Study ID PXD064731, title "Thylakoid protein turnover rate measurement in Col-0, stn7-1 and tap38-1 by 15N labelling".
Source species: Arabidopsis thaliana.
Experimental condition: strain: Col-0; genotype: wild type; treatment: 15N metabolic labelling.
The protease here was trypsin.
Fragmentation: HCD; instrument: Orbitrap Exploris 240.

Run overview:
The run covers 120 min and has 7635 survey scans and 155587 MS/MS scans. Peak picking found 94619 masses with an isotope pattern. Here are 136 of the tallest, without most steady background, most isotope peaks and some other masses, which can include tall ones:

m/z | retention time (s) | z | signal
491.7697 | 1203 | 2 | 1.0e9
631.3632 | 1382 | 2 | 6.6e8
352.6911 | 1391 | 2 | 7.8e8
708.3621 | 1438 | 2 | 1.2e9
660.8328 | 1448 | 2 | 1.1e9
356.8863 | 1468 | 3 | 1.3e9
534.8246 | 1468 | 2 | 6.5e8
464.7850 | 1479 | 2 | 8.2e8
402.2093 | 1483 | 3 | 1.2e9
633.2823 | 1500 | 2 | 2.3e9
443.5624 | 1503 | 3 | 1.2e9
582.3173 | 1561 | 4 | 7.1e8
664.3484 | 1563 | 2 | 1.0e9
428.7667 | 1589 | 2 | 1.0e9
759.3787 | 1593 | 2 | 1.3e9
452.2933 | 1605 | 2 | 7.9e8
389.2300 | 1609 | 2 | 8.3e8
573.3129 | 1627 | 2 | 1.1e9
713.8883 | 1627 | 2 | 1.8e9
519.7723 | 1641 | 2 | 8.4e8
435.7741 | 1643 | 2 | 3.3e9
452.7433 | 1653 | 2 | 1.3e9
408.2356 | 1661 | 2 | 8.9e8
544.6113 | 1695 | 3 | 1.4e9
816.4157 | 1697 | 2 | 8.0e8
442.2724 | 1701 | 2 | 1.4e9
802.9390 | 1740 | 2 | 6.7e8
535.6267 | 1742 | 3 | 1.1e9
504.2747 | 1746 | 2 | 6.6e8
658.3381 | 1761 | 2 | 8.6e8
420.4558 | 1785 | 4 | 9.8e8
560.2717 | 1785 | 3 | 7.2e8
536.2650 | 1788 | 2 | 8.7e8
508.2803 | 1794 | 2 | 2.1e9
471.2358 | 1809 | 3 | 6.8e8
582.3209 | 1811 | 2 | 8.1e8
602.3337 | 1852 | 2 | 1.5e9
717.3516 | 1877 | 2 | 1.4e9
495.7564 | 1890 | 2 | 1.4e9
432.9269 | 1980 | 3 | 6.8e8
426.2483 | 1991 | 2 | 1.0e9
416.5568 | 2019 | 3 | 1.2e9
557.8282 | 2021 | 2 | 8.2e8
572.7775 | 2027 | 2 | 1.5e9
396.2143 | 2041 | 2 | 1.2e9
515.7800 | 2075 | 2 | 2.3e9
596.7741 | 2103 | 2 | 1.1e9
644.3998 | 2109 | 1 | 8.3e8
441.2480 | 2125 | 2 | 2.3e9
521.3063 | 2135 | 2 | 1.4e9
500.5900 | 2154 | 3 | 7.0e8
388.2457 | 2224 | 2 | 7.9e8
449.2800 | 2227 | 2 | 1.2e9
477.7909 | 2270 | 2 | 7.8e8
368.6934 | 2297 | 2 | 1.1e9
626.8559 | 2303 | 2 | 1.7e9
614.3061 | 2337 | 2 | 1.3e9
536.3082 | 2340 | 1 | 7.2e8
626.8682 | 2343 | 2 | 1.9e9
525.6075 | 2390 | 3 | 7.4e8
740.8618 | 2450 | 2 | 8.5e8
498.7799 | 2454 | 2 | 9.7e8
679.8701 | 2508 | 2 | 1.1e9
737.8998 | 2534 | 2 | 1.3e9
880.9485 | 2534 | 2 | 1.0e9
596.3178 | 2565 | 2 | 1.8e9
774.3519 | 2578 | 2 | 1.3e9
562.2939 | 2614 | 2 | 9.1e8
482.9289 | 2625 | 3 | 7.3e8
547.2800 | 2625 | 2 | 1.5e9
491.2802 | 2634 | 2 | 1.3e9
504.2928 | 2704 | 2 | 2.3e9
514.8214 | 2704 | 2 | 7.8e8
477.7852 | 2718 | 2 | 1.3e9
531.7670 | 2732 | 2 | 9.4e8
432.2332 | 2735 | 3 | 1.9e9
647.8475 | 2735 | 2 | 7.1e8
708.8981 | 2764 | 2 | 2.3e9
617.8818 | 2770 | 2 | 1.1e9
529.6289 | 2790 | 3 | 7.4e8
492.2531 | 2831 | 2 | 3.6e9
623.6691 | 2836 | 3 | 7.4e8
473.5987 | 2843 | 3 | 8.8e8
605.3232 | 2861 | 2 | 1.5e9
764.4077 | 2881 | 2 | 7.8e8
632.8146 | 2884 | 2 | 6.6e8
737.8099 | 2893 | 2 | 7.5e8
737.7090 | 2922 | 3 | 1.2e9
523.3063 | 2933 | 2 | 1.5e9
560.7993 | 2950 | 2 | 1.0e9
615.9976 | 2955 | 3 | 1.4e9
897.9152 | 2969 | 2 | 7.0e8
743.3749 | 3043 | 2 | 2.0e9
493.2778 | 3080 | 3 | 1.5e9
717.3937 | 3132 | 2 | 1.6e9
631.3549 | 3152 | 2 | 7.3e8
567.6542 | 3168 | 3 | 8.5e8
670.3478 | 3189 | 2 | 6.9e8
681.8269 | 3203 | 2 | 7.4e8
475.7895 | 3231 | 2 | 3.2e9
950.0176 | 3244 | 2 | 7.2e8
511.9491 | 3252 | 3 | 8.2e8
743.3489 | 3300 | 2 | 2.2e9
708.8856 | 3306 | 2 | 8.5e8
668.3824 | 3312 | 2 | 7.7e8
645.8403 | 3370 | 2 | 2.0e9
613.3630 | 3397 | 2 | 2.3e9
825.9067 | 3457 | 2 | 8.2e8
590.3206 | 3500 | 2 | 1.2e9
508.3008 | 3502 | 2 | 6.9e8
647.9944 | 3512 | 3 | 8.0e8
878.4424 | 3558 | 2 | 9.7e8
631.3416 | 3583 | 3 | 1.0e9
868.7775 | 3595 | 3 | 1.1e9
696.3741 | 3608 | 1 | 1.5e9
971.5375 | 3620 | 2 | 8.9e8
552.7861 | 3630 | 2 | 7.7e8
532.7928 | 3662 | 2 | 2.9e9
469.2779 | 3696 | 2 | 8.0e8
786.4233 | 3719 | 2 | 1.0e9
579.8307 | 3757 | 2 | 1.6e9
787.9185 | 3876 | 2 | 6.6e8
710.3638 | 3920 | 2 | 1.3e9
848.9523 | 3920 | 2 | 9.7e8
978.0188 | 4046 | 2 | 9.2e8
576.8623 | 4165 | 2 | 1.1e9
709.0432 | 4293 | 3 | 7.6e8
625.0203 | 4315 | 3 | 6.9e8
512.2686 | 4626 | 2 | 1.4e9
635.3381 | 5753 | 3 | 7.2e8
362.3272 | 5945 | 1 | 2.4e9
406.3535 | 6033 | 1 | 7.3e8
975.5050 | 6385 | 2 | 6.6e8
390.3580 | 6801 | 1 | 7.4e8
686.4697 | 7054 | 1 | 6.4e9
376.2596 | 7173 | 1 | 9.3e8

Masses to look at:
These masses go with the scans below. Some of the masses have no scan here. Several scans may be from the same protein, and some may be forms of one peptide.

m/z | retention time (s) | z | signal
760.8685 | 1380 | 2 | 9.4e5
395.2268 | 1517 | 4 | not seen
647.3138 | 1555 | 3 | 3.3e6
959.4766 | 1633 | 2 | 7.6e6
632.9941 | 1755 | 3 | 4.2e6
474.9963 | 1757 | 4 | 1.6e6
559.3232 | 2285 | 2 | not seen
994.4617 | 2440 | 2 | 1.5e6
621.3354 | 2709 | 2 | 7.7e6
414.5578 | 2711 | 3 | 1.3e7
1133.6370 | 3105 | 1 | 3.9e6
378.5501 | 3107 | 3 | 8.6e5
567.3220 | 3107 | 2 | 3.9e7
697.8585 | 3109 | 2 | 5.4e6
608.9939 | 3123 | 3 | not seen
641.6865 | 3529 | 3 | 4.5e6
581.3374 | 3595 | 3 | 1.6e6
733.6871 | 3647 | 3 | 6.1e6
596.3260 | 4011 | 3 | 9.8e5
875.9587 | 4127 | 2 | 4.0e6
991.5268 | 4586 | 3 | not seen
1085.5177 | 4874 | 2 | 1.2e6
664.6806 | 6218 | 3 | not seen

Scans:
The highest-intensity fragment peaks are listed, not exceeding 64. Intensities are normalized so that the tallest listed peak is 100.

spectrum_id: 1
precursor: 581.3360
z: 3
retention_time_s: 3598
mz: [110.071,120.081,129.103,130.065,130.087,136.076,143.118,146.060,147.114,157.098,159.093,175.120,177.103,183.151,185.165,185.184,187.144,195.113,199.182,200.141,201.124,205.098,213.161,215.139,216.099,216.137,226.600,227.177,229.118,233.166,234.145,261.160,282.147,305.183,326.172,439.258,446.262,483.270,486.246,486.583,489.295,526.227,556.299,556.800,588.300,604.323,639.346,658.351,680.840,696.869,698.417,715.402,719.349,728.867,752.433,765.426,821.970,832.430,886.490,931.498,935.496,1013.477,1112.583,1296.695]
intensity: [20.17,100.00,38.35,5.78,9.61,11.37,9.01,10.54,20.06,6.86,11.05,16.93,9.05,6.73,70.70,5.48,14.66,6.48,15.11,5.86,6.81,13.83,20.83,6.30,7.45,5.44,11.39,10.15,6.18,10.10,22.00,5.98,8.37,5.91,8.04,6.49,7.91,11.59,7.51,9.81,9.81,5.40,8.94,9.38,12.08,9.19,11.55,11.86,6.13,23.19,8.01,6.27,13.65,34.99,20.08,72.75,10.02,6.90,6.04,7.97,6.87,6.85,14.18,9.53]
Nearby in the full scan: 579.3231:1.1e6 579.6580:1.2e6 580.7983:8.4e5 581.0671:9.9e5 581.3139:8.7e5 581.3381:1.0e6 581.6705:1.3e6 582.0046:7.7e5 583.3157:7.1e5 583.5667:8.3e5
Interpretation: VITLC[+57.0215]LRPLEELASK (confidence 99%)
Fragment assignments:
- 129.10: y1-H2O
- 130.09: y1-NH3
- 147.11: y1
- 185.17: a2
- 201.12: y4-NH3 2+
- 213.16: b2
- 216.14: y2-H2O
- 234.15: y2
- 305.18: y3
- 658.35: y11 2+
- 765.43: y13 2+
- 821.97: y14 2+
- 886.49: y8

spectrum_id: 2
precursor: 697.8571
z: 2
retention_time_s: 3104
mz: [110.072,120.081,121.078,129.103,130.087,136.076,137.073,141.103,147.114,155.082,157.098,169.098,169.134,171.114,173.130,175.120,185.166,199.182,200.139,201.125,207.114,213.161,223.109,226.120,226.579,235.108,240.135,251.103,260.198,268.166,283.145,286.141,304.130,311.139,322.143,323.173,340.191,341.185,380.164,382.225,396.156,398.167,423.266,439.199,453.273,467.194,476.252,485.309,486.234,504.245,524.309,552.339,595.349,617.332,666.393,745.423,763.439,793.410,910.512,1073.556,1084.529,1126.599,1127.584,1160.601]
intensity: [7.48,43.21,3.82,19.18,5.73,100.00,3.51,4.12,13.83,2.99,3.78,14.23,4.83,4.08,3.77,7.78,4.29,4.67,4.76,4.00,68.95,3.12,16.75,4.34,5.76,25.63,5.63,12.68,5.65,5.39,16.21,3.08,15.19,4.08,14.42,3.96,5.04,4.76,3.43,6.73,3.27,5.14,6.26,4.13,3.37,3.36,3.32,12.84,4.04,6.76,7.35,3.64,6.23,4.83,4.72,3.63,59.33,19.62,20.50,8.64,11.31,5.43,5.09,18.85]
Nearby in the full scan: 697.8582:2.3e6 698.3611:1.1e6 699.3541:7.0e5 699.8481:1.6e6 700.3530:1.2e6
Interpretation: AYSYFPAATYLK (confidence 99%)
Fragment assignments:
- 120.08: immonium F
- 129.10: y1-H2O
- 130.09: y1-NH3
- 136.08: immonium Y
- 141.10: int. PA-CO
- 147.11: y1
- 169.10: int. PA
- 207.11: a2
- 223.11: int. YS-CO
- 235.11: b2
- 240.14: int. PAA
- 251.10: int. YS
- 260.20: y2
- 283.15: int. YF-CO
- 304.13: b3-H2O
- 311.14: int. YF
- 322.14: b3
- 341.19: int. PAAT
- 382.23: y7 2+
- 423.27: y3
- 467.19: b4-H2O
- 504.25: int. PAATY
- 524.31: y4
- 595.35: y5
- 617.33: int. PAATYL
- 666.39: y6
- 745.42: y7-H2O
- 763.44: y7
- 910.51: y8
- 1073.56: y9
- 1160.60: y10

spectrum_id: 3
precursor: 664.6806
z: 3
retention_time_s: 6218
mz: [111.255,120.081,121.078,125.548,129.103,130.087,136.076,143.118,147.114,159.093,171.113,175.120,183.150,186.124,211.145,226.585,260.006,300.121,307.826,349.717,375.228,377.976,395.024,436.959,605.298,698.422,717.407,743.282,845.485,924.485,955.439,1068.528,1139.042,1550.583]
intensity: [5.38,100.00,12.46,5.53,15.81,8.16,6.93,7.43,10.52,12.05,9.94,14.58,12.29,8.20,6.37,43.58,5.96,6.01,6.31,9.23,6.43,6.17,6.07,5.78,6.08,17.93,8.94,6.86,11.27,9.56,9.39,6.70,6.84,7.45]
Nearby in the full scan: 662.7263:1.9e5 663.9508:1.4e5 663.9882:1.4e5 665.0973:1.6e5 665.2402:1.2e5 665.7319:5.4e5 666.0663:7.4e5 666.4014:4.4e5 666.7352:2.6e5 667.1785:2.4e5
Interpretation: no confident match

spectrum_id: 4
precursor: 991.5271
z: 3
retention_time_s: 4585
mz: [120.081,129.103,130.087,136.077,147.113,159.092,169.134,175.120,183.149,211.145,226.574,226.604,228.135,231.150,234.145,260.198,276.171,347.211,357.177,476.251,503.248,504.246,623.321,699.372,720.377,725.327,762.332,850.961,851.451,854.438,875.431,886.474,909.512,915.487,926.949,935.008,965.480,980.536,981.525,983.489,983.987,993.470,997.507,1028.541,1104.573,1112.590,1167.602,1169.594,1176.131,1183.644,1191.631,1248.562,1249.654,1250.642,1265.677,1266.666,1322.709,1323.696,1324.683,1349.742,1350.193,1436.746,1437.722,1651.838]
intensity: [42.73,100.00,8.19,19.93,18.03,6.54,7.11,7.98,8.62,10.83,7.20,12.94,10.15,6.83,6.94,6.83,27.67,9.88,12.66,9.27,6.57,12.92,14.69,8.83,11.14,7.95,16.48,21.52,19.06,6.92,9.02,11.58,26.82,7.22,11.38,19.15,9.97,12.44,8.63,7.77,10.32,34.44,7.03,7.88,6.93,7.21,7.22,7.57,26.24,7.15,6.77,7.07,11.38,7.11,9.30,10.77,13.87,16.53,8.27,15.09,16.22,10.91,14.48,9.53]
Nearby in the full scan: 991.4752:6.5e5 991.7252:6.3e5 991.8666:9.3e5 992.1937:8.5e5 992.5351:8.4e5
Interpretation: FKAEFPIFDKVDVNGPSTAPIYEFLK (confidence 99%)
Fragment assignments:
- 120.08: immonium F
- 129.10: y1-H2O
- 130.09: y1-NH3
- 136.08: immonium Y
- 147.11: y1
- 260.20: y2
- 276.17: b2
- 347.21: b3
- 357.18: int. PSTA
- 476.25: b4
- 503.25: int. PIYE
- 623.32: b5
- 699.37: y5
- 720.38: b6
- 854.44: b15 2+
- 909.51: y7
- 980.54: b8
- 1265.68: y11
- 1322.71: b11
- 1436.75: y13

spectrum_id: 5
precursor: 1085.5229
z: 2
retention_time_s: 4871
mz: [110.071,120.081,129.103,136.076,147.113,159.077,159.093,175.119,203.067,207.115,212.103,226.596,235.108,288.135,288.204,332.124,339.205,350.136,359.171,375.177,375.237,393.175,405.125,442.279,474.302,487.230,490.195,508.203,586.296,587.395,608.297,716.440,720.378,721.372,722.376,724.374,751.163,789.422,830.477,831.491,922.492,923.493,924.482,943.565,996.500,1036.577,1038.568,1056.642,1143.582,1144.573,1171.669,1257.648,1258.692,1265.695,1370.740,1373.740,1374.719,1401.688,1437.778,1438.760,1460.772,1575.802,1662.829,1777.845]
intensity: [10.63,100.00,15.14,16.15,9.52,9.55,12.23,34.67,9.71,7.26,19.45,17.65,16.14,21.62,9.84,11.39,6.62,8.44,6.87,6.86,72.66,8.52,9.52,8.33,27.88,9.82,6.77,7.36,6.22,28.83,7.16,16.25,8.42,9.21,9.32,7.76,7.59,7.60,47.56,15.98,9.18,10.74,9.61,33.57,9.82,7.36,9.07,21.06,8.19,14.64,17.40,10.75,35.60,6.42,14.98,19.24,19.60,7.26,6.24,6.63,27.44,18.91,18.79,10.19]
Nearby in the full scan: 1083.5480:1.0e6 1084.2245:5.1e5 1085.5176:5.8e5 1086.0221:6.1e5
Interpretation: ASFSDSDSDSDLLNELVSLR (confidence 99%)
Fragment assignments:
- 120.08: immonium F
- 159.08: b2
- 175.12: y1
- 203.07: int. SD
- 207.12: int. SF-CO
- 235.11: int. SF
- 288.14: b3-H2O
- 288.20: y2
- 332.12: int. FSD-H2O
- 350.14: int. FSD
- 375.24: y3
- 393.18: b4
- 405.13: int. SDSD
- 474.30: y4
- 490.20: b5-H2O
- 508.20: b5
- 587.40: y5
- 716.44: y6
- 722.38: y13-NH3 2+
- 830.48: y7
- 943.57: y8
- 1056.64: y9
- 1171.67: y10
- 1258.69: y11
- 1373.74: y12
- 1460.77: y13
- 1575.80: y14
- 1662.83: y15
- 1777.85: y16

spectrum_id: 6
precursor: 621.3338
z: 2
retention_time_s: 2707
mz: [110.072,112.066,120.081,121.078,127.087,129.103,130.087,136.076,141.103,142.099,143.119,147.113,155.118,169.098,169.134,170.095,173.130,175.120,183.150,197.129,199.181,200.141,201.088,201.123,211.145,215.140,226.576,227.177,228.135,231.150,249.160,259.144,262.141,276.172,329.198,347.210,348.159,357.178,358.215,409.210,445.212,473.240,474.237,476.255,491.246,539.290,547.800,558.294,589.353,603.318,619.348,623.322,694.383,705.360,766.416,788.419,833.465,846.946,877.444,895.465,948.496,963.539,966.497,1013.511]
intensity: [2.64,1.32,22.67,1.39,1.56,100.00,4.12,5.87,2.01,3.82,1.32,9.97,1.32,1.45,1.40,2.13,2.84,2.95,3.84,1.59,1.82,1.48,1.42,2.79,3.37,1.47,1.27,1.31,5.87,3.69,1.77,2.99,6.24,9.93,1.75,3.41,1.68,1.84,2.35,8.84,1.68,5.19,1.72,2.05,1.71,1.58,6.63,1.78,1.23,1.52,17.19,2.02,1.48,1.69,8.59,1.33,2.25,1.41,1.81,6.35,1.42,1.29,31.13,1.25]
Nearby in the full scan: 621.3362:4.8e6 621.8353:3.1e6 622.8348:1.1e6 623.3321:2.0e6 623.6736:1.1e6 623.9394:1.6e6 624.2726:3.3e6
Compared with scan 4, the neutral mass is about 1730.91 Da lighter. Shared peaks include that scan's b2, b3, b4, b5 and y1.
Interpretation: FKAEFPIFDK (confidence 99%)
Fragment assignments:
- 120.08: immonium F
- 129.10: y1-H2O
- 130.09: y1-NH3
- 147.11: y1
- 183.15: int. PI-CO
- 200.14: int. KA
- 201.09: int. AE
- 211.15: int. PI
- 259.14: b2-NH3
- 262.14: y2
- 276.17: b2
- 329.20: b3-H2O
- 347.21: b3
- 348.16: int. AEF
- 358.22: int. FPI
- 409.21: y3
- 445.21: int. AEFP
- 473.24: int. PIFD
- 476.26: b4
- 539.29: y9-NH3 2+
- 547.80: y9 2+
- 619.35: y5
- 623.32: b5
- 766.42: y6
- 833.47: b7
- 877.44: y7-H2O
- 895.47: y7
- 948.50: y8-H2O
- 966.50: y8

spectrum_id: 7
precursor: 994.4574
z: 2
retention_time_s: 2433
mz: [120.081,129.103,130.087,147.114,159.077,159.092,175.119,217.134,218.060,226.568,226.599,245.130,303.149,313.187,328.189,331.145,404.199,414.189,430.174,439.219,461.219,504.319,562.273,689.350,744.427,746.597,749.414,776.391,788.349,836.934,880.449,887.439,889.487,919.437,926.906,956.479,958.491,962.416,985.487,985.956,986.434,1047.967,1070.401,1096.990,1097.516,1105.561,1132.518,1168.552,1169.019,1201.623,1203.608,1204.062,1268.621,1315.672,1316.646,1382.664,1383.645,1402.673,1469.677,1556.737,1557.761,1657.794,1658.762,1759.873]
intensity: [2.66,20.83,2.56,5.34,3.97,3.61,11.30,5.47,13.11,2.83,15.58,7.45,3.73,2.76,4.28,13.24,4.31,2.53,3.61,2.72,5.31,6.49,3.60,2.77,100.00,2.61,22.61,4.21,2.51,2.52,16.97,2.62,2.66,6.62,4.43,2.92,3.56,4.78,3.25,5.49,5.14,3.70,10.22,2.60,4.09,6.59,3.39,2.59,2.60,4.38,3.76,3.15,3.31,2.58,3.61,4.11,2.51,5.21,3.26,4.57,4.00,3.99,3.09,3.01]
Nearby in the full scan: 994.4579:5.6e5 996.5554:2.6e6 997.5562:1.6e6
Interpretation: C[+57.0215]GLTSSNYSELSHLYEK (confidence 99%)
Fragment assignments:
- 129.10: y1-H2O
- 130.09: y1-NH3
- 147.11: y1
- 218.06: b2
- 303.15: a3
- 331.15: b3
- 414.19: b4-H2O
- 439.22: y3
- 689.35: y5
- 776.39: y6
- 889.49: y7
- 985.96: precursor-NH3 2+
- 1105.56: y9
- 1268.62: y10
- 1382.66: y11
- 1469.68: y12
- 1556.74: y13
- 1657.79: y14
Likely also present: WQDIKNPGSVNQDPIFK (2+, m/z 993.51): b3 430.17, y4 504.32, y11 1201.62, y12 1315.67

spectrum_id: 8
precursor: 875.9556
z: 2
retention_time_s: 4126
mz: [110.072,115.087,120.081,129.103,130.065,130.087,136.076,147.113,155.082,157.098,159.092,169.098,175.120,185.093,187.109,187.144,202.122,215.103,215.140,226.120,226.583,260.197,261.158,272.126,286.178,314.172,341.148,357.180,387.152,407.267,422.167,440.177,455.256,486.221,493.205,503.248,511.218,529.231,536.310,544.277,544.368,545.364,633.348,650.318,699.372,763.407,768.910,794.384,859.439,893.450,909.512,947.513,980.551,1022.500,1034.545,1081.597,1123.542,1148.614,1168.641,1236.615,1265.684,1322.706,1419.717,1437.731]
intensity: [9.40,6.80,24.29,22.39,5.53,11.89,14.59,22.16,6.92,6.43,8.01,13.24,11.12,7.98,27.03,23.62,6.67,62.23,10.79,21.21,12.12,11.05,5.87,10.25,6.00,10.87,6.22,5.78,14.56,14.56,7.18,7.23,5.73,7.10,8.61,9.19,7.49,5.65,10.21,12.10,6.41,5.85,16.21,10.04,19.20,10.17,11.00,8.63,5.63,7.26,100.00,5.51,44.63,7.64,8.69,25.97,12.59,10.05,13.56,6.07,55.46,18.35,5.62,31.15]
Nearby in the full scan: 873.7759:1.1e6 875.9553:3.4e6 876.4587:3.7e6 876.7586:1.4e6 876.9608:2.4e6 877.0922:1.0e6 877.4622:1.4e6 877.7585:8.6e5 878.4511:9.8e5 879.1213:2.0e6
Against scan 4, the neutral mass is about 1221.66 Da lighter. Shared peaks include scan 4's y1, y2, y5, y7 and y11.
Interpretation: VDVN[+0.9840]GPSTAPIYEFLK (confidence 99%)
Fragment assignments:
- 120.08: immonium F
- 129.10: y1-H2O
- 130.09: y1-NH3
- 136.08: immonium Y
- 147.11: y1
- 155.08: int. GP
- 157.10: int. PS-CO
- 169.10: int. AP
- 185.09: int. PS
- 187.11: a2
- 215.10: b2
- 260.20: y2
- 272.13: int. VN[+0.9840]G
- 286.18: a3
- 314.17: b3
- 357.18: int. PSTA
- 387.15: int. DVN[+0.9840]G
- 407.27: y3
- 486.22: b5
- 536.31: y4
- 633.35: y11 2+
- 650.32: int. PIYEF
- 699.37: y5
- 763.41: int. PIYEFL
- 768.91: y14 2+
- 909.51: y7
- 980.55: y8
- 1081.60: y9
- 1265.68: y11
- 1322.71: y12
- 1419.72: y13-H2O
- 1437.73: y13

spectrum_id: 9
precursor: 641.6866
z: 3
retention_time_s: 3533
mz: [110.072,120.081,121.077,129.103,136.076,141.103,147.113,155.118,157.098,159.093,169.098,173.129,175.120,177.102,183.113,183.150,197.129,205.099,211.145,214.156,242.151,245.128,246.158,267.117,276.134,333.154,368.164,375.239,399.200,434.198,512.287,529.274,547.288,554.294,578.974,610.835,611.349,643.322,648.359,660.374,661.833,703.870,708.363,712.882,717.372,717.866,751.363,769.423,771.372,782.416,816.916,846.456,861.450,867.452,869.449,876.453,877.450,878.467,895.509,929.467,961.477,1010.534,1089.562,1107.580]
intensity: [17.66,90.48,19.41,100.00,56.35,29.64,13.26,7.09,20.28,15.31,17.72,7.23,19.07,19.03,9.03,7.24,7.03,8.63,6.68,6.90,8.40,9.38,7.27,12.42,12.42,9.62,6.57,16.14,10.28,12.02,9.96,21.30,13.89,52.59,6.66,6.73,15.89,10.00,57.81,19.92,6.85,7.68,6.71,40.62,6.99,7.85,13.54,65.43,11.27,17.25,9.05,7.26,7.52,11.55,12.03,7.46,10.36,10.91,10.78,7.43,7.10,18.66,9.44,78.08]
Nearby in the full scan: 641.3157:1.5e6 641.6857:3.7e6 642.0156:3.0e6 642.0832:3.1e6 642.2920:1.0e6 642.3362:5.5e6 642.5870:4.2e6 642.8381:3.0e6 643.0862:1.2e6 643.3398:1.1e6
Interpretation: GVTGFQILPN[+0.9840]GNIVLHDK (confidence 98%)
Fragment assignments:
- 110.07: immonium H
- 120.08: immonium F
- 129.10: a2
- 147.11: y1
- 157.10: b2
- 333.15: int. GFQ
- 399.20: y3
- 512.29: y4
- 554.29: y10 2+
- 610.84: y11 2+
- 611.35: y5
- 878.47: y8-NH3
- 895.51: y8
- 1010.53: y9
- 1089.56: y10-H2O
- 1107.58: y10

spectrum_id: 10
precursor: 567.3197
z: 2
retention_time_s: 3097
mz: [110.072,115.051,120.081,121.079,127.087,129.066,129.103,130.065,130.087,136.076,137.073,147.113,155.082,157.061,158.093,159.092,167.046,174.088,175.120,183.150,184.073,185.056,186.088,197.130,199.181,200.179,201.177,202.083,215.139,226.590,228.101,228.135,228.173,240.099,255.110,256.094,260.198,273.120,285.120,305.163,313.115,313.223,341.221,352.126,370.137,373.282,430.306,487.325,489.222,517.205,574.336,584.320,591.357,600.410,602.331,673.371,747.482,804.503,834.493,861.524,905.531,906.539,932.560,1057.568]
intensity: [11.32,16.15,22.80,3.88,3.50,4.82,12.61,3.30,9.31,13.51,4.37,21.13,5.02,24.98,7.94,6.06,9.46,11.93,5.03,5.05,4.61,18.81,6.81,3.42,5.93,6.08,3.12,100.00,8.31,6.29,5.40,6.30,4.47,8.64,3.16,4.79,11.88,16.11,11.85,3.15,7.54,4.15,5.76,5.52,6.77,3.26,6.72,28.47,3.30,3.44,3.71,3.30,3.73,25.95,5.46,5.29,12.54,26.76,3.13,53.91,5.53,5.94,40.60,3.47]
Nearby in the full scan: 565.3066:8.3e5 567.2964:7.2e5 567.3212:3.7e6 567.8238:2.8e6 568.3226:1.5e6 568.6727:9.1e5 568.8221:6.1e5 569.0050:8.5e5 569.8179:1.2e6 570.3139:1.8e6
Interpretation: SNAGGFLGGLIK (confidence 99%)
Fragment assignments:
- 115.05: int. GG
- 120.08: immonium F
- 129.07: int. AG
- 129.10: y1-H2O
- 130.09: y1-NH3
- 147.11: y1
- 158.09: int. NA-CO
- 174.09: a2
- 184.07: b2-H2O
- 185.06: b2-NH3
- 186.09: int. NA
- 202.08: b2
- 228.14: int. LGG
- 255.11: b3-H2O
- 256.09: b3-NH3
- 260.20: y2
- 273.12: b3
- 313.12: b4-NH3
- 341.22: int. LGGL
- 370.14: b5-NH3
- 373.28: y3
- 430.31: y4
- 487.33: y5
- 517.21: b6-NH3
- 600.41: y6
- 747.48: y7
- 804.50: y8
- 861.52: y9
- 932.56: y10

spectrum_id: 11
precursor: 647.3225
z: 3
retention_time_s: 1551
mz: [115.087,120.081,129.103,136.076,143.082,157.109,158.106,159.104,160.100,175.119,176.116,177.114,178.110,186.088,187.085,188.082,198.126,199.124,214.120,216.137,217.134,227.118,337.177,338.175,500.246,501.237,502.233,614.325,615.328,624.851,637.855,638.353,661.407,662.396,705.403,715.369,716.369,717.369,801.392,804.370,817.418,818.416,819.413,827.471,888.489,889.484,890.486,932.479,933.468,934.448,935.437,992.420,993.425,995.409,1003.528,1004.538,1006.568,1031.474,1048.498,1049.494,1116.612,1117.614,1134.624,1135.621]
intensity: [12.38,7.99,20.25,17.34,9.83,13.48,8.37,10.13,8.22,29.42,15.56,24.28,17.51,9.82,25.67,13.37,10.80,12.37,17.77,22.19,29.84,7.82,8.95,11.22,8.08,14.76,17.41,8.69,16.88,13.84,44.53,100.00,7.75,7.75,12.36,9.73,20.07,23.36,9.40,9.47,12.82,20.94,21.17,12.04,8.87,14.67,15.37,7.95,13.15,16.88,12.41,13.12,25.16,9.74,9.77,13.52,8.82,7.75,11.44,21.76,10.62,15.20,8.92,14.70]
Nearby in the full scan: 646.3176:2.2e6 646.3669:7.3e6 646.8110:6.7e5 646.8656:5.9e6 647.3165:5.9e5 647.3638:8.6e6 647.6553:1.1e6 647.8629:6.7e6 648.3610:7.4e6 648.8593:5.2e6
Interpretation: no peptide assigned

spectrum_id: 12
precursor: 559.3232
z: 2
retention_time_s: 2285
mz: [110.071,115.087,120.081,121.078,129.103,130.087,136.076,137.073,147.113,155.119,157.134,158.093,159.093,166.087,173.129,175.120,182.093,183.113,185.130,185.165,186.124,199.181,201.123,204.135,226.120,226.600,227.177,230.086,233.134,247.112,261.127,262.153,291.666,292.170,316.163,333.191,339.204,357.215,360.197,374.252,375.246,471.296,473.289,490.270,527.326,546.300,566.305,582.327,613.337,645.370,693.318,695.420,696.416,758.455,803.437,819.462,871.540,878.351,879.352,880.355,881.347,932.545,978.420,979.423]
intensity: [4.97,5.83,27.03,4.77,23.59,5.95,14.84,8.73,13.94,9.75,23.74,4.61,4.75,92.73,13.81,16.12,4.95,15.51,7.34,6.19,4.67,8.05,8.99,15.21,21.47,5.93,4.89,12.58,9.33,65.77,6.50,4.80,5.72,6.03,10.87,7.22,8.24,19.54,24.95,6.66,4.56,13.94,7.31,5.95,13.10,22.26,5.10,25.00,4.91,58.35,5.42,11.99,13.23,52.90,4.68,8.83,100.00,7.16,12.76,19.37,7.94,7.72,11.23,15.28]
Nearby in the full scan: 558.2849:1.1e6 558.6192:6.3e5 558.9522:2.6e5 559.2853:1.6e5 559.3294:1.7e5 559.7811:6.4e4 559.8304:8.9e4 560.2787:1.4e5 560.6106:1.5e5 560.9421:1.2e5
Interpretation: VM[+15.9949]LIVNVASR (confidence 99%)
Fragment assignments:
- 158.09: y1-NH3
- 175.12: y1
- 183.11: b2-CH4SO
- 247.11: b2
- 262.15: y2
- 316.16: y3-NH3
- 333.19: y3
- 360.20: b3
- 527.33: precursor-CH4SO 2+
- 546.30: y5
- 645.37: y6
- 758.46: y7
- 871.54: y8

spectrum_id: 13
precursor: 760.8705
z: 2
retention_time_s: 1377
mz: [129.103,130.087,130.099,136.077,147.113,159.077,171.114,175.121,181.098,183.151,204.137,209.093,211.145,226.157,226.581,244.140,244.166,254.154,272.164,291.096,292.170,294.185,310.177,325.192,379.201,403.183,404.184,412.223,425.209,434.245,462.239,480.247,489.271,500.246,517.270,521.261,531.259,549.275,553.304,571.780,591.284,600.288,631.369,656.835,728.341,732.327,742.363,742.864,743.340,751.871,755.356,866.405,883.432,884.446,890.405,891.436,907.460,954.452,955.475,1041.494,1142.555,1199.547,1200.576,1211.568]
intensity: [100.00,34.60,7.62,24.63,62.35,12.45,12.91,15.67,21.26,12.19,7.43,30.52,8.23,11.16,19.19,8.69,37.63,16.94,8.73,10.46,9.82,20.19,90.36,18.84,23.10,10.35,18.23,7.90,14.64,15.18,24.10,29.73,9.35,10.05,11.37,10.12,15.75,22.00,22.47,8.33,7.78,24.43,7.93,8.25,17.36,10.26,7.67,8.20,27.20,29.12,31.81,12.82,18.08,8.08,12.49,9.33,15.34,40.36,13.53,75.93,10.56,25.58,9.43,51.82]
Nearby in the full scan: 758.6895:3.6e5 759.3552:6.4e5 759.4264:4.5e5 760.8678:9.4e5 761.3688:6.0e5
Interpretation: [-17.0265]-QPIGTSAQSDKDYK (confidence 99%)
Fragment assignments:
- 129.10: y1-H2O
- 130.09: y1-NH3
- 136.08: immonium Y
- 147.11: y1
- 159.08: int. GT
- 171.11: int. IG
- 181.10: a2
- 183.15: int. PI-CO
- 209.09: b2
- 211.15: int. PI
- 254.15: int. IGT-H2O
- 272.16: int. IGT
- 292.17: y2-H2O
- 294.19: a3
- 310.18: y2
- 379.20: b4
- 425.21: y3
- 462.24: b5-H2O
- 480.25: b5
- 521.26: y9 2+
- 549.28: b6-H2O
- 553.30: y4
- 571.78: y10 2+
- 591.28: y11-H2O 2+
- 600.29: y11 2+
- 656.84: y12 2+
- 751.87: precursor-H2O 2+
- 755.36: y6
- 866.41: y7-NH3
- 883.43: y7
- 954.45: y8
- 1041.49: y9
- 1142.56: y10
- 1199.55: y11
- 1211.57: b12

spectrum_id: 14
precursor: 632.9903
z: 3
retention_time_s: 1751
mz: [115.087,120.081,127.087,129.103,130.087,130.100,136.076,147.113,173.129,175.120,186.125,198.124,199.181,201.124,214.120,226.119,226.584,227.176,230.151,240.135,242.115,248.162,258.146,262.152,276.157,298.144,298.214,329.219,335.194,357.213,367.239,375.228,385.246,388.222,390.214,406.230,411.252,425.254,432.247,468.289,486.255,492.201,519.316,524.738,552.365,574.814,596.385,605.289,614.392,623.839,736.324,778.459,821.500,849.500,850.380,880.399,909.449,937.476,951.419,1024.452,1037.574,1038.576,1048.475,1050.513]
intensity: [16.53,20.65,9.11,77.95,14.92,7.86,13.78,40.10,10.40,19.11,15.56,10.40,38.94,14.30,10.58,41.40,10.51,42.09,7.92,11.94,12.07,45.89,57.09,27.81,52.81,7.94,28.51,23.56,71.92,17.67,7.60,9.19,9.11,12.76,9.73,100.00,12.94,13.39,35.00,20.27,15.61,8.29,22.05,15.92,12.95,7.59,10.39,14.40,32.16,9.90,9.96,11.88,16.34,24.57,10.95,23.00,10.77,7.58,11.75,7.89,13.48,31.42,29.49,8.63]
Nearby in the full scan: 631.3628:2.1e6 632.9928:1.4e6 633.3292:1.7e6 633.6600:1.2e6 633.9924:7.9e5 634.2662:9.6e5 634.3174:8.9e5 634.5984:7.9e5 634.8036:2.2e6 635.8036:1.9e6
Interpretation: RKPGLPEAPTNMLDDSR (confidence 99%)
Fragment assignments:
- 175.12: y1
- 262.15: y2
- 425.25: b8 2+
- 492.20: y4
- 524.74: y9 2+
- 552.37: b5
- 605.29: y5
- 736.32: y6
- 778.46: b7
- 821.50: a8
- 849.50: b8
- 850.38: y7
- 951.42: y8
- 1048.48: y9

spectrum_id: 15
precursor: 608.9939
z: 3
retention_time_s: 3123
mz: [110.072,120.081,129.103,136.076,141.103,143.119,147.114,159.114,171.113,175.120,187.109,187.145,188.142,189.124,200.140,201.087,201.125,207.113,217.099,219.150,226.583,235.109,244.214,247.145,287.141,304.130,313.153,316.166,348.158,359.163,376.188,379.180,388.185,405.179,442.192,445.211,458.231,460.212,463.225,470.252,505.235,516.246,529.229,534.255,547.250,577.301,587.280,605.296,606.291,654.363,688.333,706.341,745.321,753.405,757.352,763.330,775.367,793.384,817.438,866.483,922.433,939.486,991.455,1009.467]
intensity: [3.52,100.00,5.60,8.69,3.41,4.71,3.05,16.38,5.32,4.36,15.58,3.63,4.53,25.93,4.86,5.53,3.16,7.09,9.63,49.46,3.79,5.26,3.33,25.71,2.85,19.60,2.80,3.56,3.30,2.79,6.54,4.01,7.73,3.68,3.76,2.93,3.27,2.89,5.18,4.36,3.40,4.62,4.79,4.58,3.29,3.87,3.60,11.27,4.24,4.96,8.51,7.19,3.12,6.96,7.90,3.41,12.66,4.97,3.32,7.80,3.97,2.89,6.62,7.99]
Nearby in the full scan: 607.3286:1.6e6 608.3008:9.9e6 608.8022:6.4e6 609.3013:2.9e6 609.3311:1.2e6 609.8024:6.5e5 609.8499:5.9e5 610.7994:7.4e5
Interpretation: EAFVAPSASVIGDVHIGR (confidence 90%)
Fragment assignments:
- 110.07: immonium H
- 120.08: immonium F
- 175.12: y1
- 201.09: b2
- 348.16: b3
- 654.36: y13 2+
- 753.41: y7
- 866.48: y8
Likely also present: FVESAATSFSVA (2+, m/z 608.30): y2 189.12, b2 247.15, b3 376.19, b4 463.23, b5 534.26, b6 605.30, b7 706.34

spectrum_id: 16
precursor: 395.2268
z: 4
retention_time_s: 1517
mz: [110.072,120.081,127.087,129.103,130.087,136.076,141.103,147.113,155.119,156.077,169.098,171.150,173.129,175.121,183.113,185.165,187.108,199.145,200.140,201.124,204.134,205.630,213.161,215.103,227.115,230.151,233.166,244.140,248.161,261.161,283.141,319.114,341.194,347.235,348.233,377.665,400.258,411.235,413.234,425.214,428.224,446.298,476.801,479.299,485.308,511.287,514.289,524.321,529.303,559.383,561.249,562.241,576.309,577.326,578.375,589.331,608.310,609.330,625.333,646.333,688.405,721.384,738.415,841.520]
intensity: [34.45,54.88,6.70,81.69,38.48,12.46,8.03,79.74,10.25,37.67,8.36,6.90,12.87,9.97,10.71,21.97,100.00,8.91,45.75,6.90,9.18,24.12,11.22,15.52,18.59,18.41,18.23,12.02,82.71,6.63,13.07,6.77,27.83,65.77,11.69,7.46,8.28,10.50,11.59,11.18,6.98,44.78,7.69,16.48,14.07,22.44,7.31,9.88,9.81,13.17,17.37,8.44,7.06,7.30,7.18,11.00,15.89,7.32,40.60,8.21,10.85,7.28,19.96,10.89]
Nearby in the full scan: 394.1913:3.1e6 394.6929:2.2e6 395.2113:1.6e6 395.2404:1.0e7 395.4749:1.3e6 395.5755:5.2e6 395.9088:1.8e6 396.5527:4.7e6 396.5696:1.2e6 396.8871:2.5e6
Interpretation: SRPPITTHVLDVSR (confidence 90%)
Fragment assignments:
- 110.07: immonium H
- 175.12: y1
- 227.12: b2-NH3
- 244.14: b2
- 341.19: b3
- 413.23: y7 2+
- 514.29: y9 2+
- 589.33: y5
- 609.33: b11 2+
- 688.41: y6

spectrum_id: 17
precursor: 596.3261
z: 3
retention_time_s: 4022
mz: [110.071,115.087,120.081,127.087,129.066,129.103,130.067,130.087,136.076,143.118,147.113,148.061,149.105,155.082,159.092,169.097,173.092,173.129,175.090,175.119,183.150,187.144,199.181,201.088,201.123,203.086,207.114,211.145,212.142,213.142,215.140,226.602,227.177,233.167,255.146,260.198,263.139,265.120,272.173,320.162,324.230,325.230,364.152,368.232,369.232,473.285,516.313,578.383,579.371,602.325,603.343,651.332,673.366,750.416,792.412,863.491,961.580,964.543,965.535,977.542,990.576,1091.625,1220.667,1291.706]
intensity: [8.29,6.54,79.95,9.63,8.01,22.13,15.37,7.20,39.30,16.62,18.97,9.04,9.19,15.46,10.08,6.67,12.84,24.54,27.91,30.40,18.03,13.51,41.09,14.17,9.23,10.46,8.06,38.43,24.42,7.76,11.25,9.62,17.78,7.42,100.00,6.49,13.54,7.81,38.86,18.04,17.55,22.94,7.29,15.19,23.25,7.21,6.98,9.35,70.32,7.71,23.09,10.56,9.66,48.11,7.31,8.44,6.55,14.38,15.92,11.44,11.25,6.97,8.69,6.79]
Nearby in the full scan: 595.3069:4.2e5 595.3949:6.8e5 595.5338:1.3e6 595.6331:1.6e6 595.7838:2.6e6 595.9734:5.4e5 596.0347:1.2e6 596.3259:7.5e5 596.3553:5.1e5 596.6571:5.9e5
Interpretation: GPGAGAQVTAGGIFSDILR (confidence 90%)
Fragment assignments:
- 120.08: immonium F
- 127.09: a2
- 155.08: b2
- 175.12: y1
- 516.31: y4
- 603.34: y5
- 750.42: y6
- 792.41: b10-H2O
- 863.49: y7
- 977.54: y9

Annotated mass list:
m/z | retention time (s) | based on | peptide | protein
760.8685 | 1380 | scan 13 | [-17.0265]-QPIGTSAQSDKDYK | PIP1-1 (or a close relative)
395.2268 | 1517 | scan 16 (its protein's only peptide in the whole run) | SRPPITTHVLDVSR | TTL (rests on one peptide)
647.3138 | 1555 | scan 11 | no label | -
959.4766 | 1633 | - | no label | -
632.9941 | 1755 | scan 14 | RKPGLPEAPTNMLDDSR | Transmembrane protein (A0A178VDT3)
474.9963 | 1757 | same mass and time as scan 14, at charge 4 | RKPGLPEAPTNMLDDSR | Transmembrane protein (A0A178VDT3)
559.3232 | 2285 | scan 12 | VM[+15.9949]LIVNVASR | GPX1
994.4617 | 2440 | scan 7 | C[+57.0215]GLTSSNYSELSHLYEK | GPX1
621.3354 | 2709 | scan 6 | FKAEFPIFDK | GPX1 (or a close relative)
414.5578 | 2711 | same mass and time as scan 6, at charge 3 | FKAEFPIFDK | GPX1 (or a close relative)
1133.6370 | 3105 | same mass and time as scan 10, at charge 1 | SNAGGFLGGLIK | GPX1
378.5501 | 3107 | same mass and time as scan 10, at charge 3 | SNAGGFLGGLIK | GPX1
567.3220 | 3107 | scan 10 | SNAGGFLGGLIK | GPX1
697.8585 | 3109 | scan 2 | AYSYFPAATYLK | At1g78830
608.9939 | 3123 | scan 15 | EAFVAPSASVIGDVHIGR | GAMMACA1
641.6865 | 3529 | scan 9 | GVTGFQILPN[+0.9840]GNIVLHDK | At1g78830
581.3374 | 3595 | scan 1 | VITLC[+57.0215]LRPLEELASK | Nucleoporin protein Ndc1-Nup protein (Q8LAF4)
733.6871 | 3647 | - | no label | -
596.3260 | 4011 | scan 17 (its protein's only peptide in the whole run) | GPGAGAQVTAGGIFSDILR | AKHSDH1 (or a close relative) (rests on one peptide)
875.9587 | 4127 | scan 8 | VDVN[+0.9840]GPSTAPIYEFLK | GPX1
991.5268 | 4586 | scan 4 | FKAEFPIFDKVDVNGPSTAPIYEFLK | GPX1
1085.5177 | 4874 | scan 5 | ASFSDSDSDSDLLNELVSLR | OST3B
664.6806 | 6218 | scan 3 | no label | -

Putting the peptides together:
- Scans 2 and 9: 2 peptides of EP1-like glycoprotein 2 (At1g78830, Q9ZVA2). These scans cover residues 136-153 and 305-316 of its 455 residues.
- Scans 4, 6, 7, 8, 10 and 12: 6 peptides of Phospholipid hydroperoxide glutathione peroxidase 1, chloroplastic (GPX1, P52032). These scans cover residues 101-127 and 162-199 of its 236 residues. 1 of the peptides could also come from a close relative.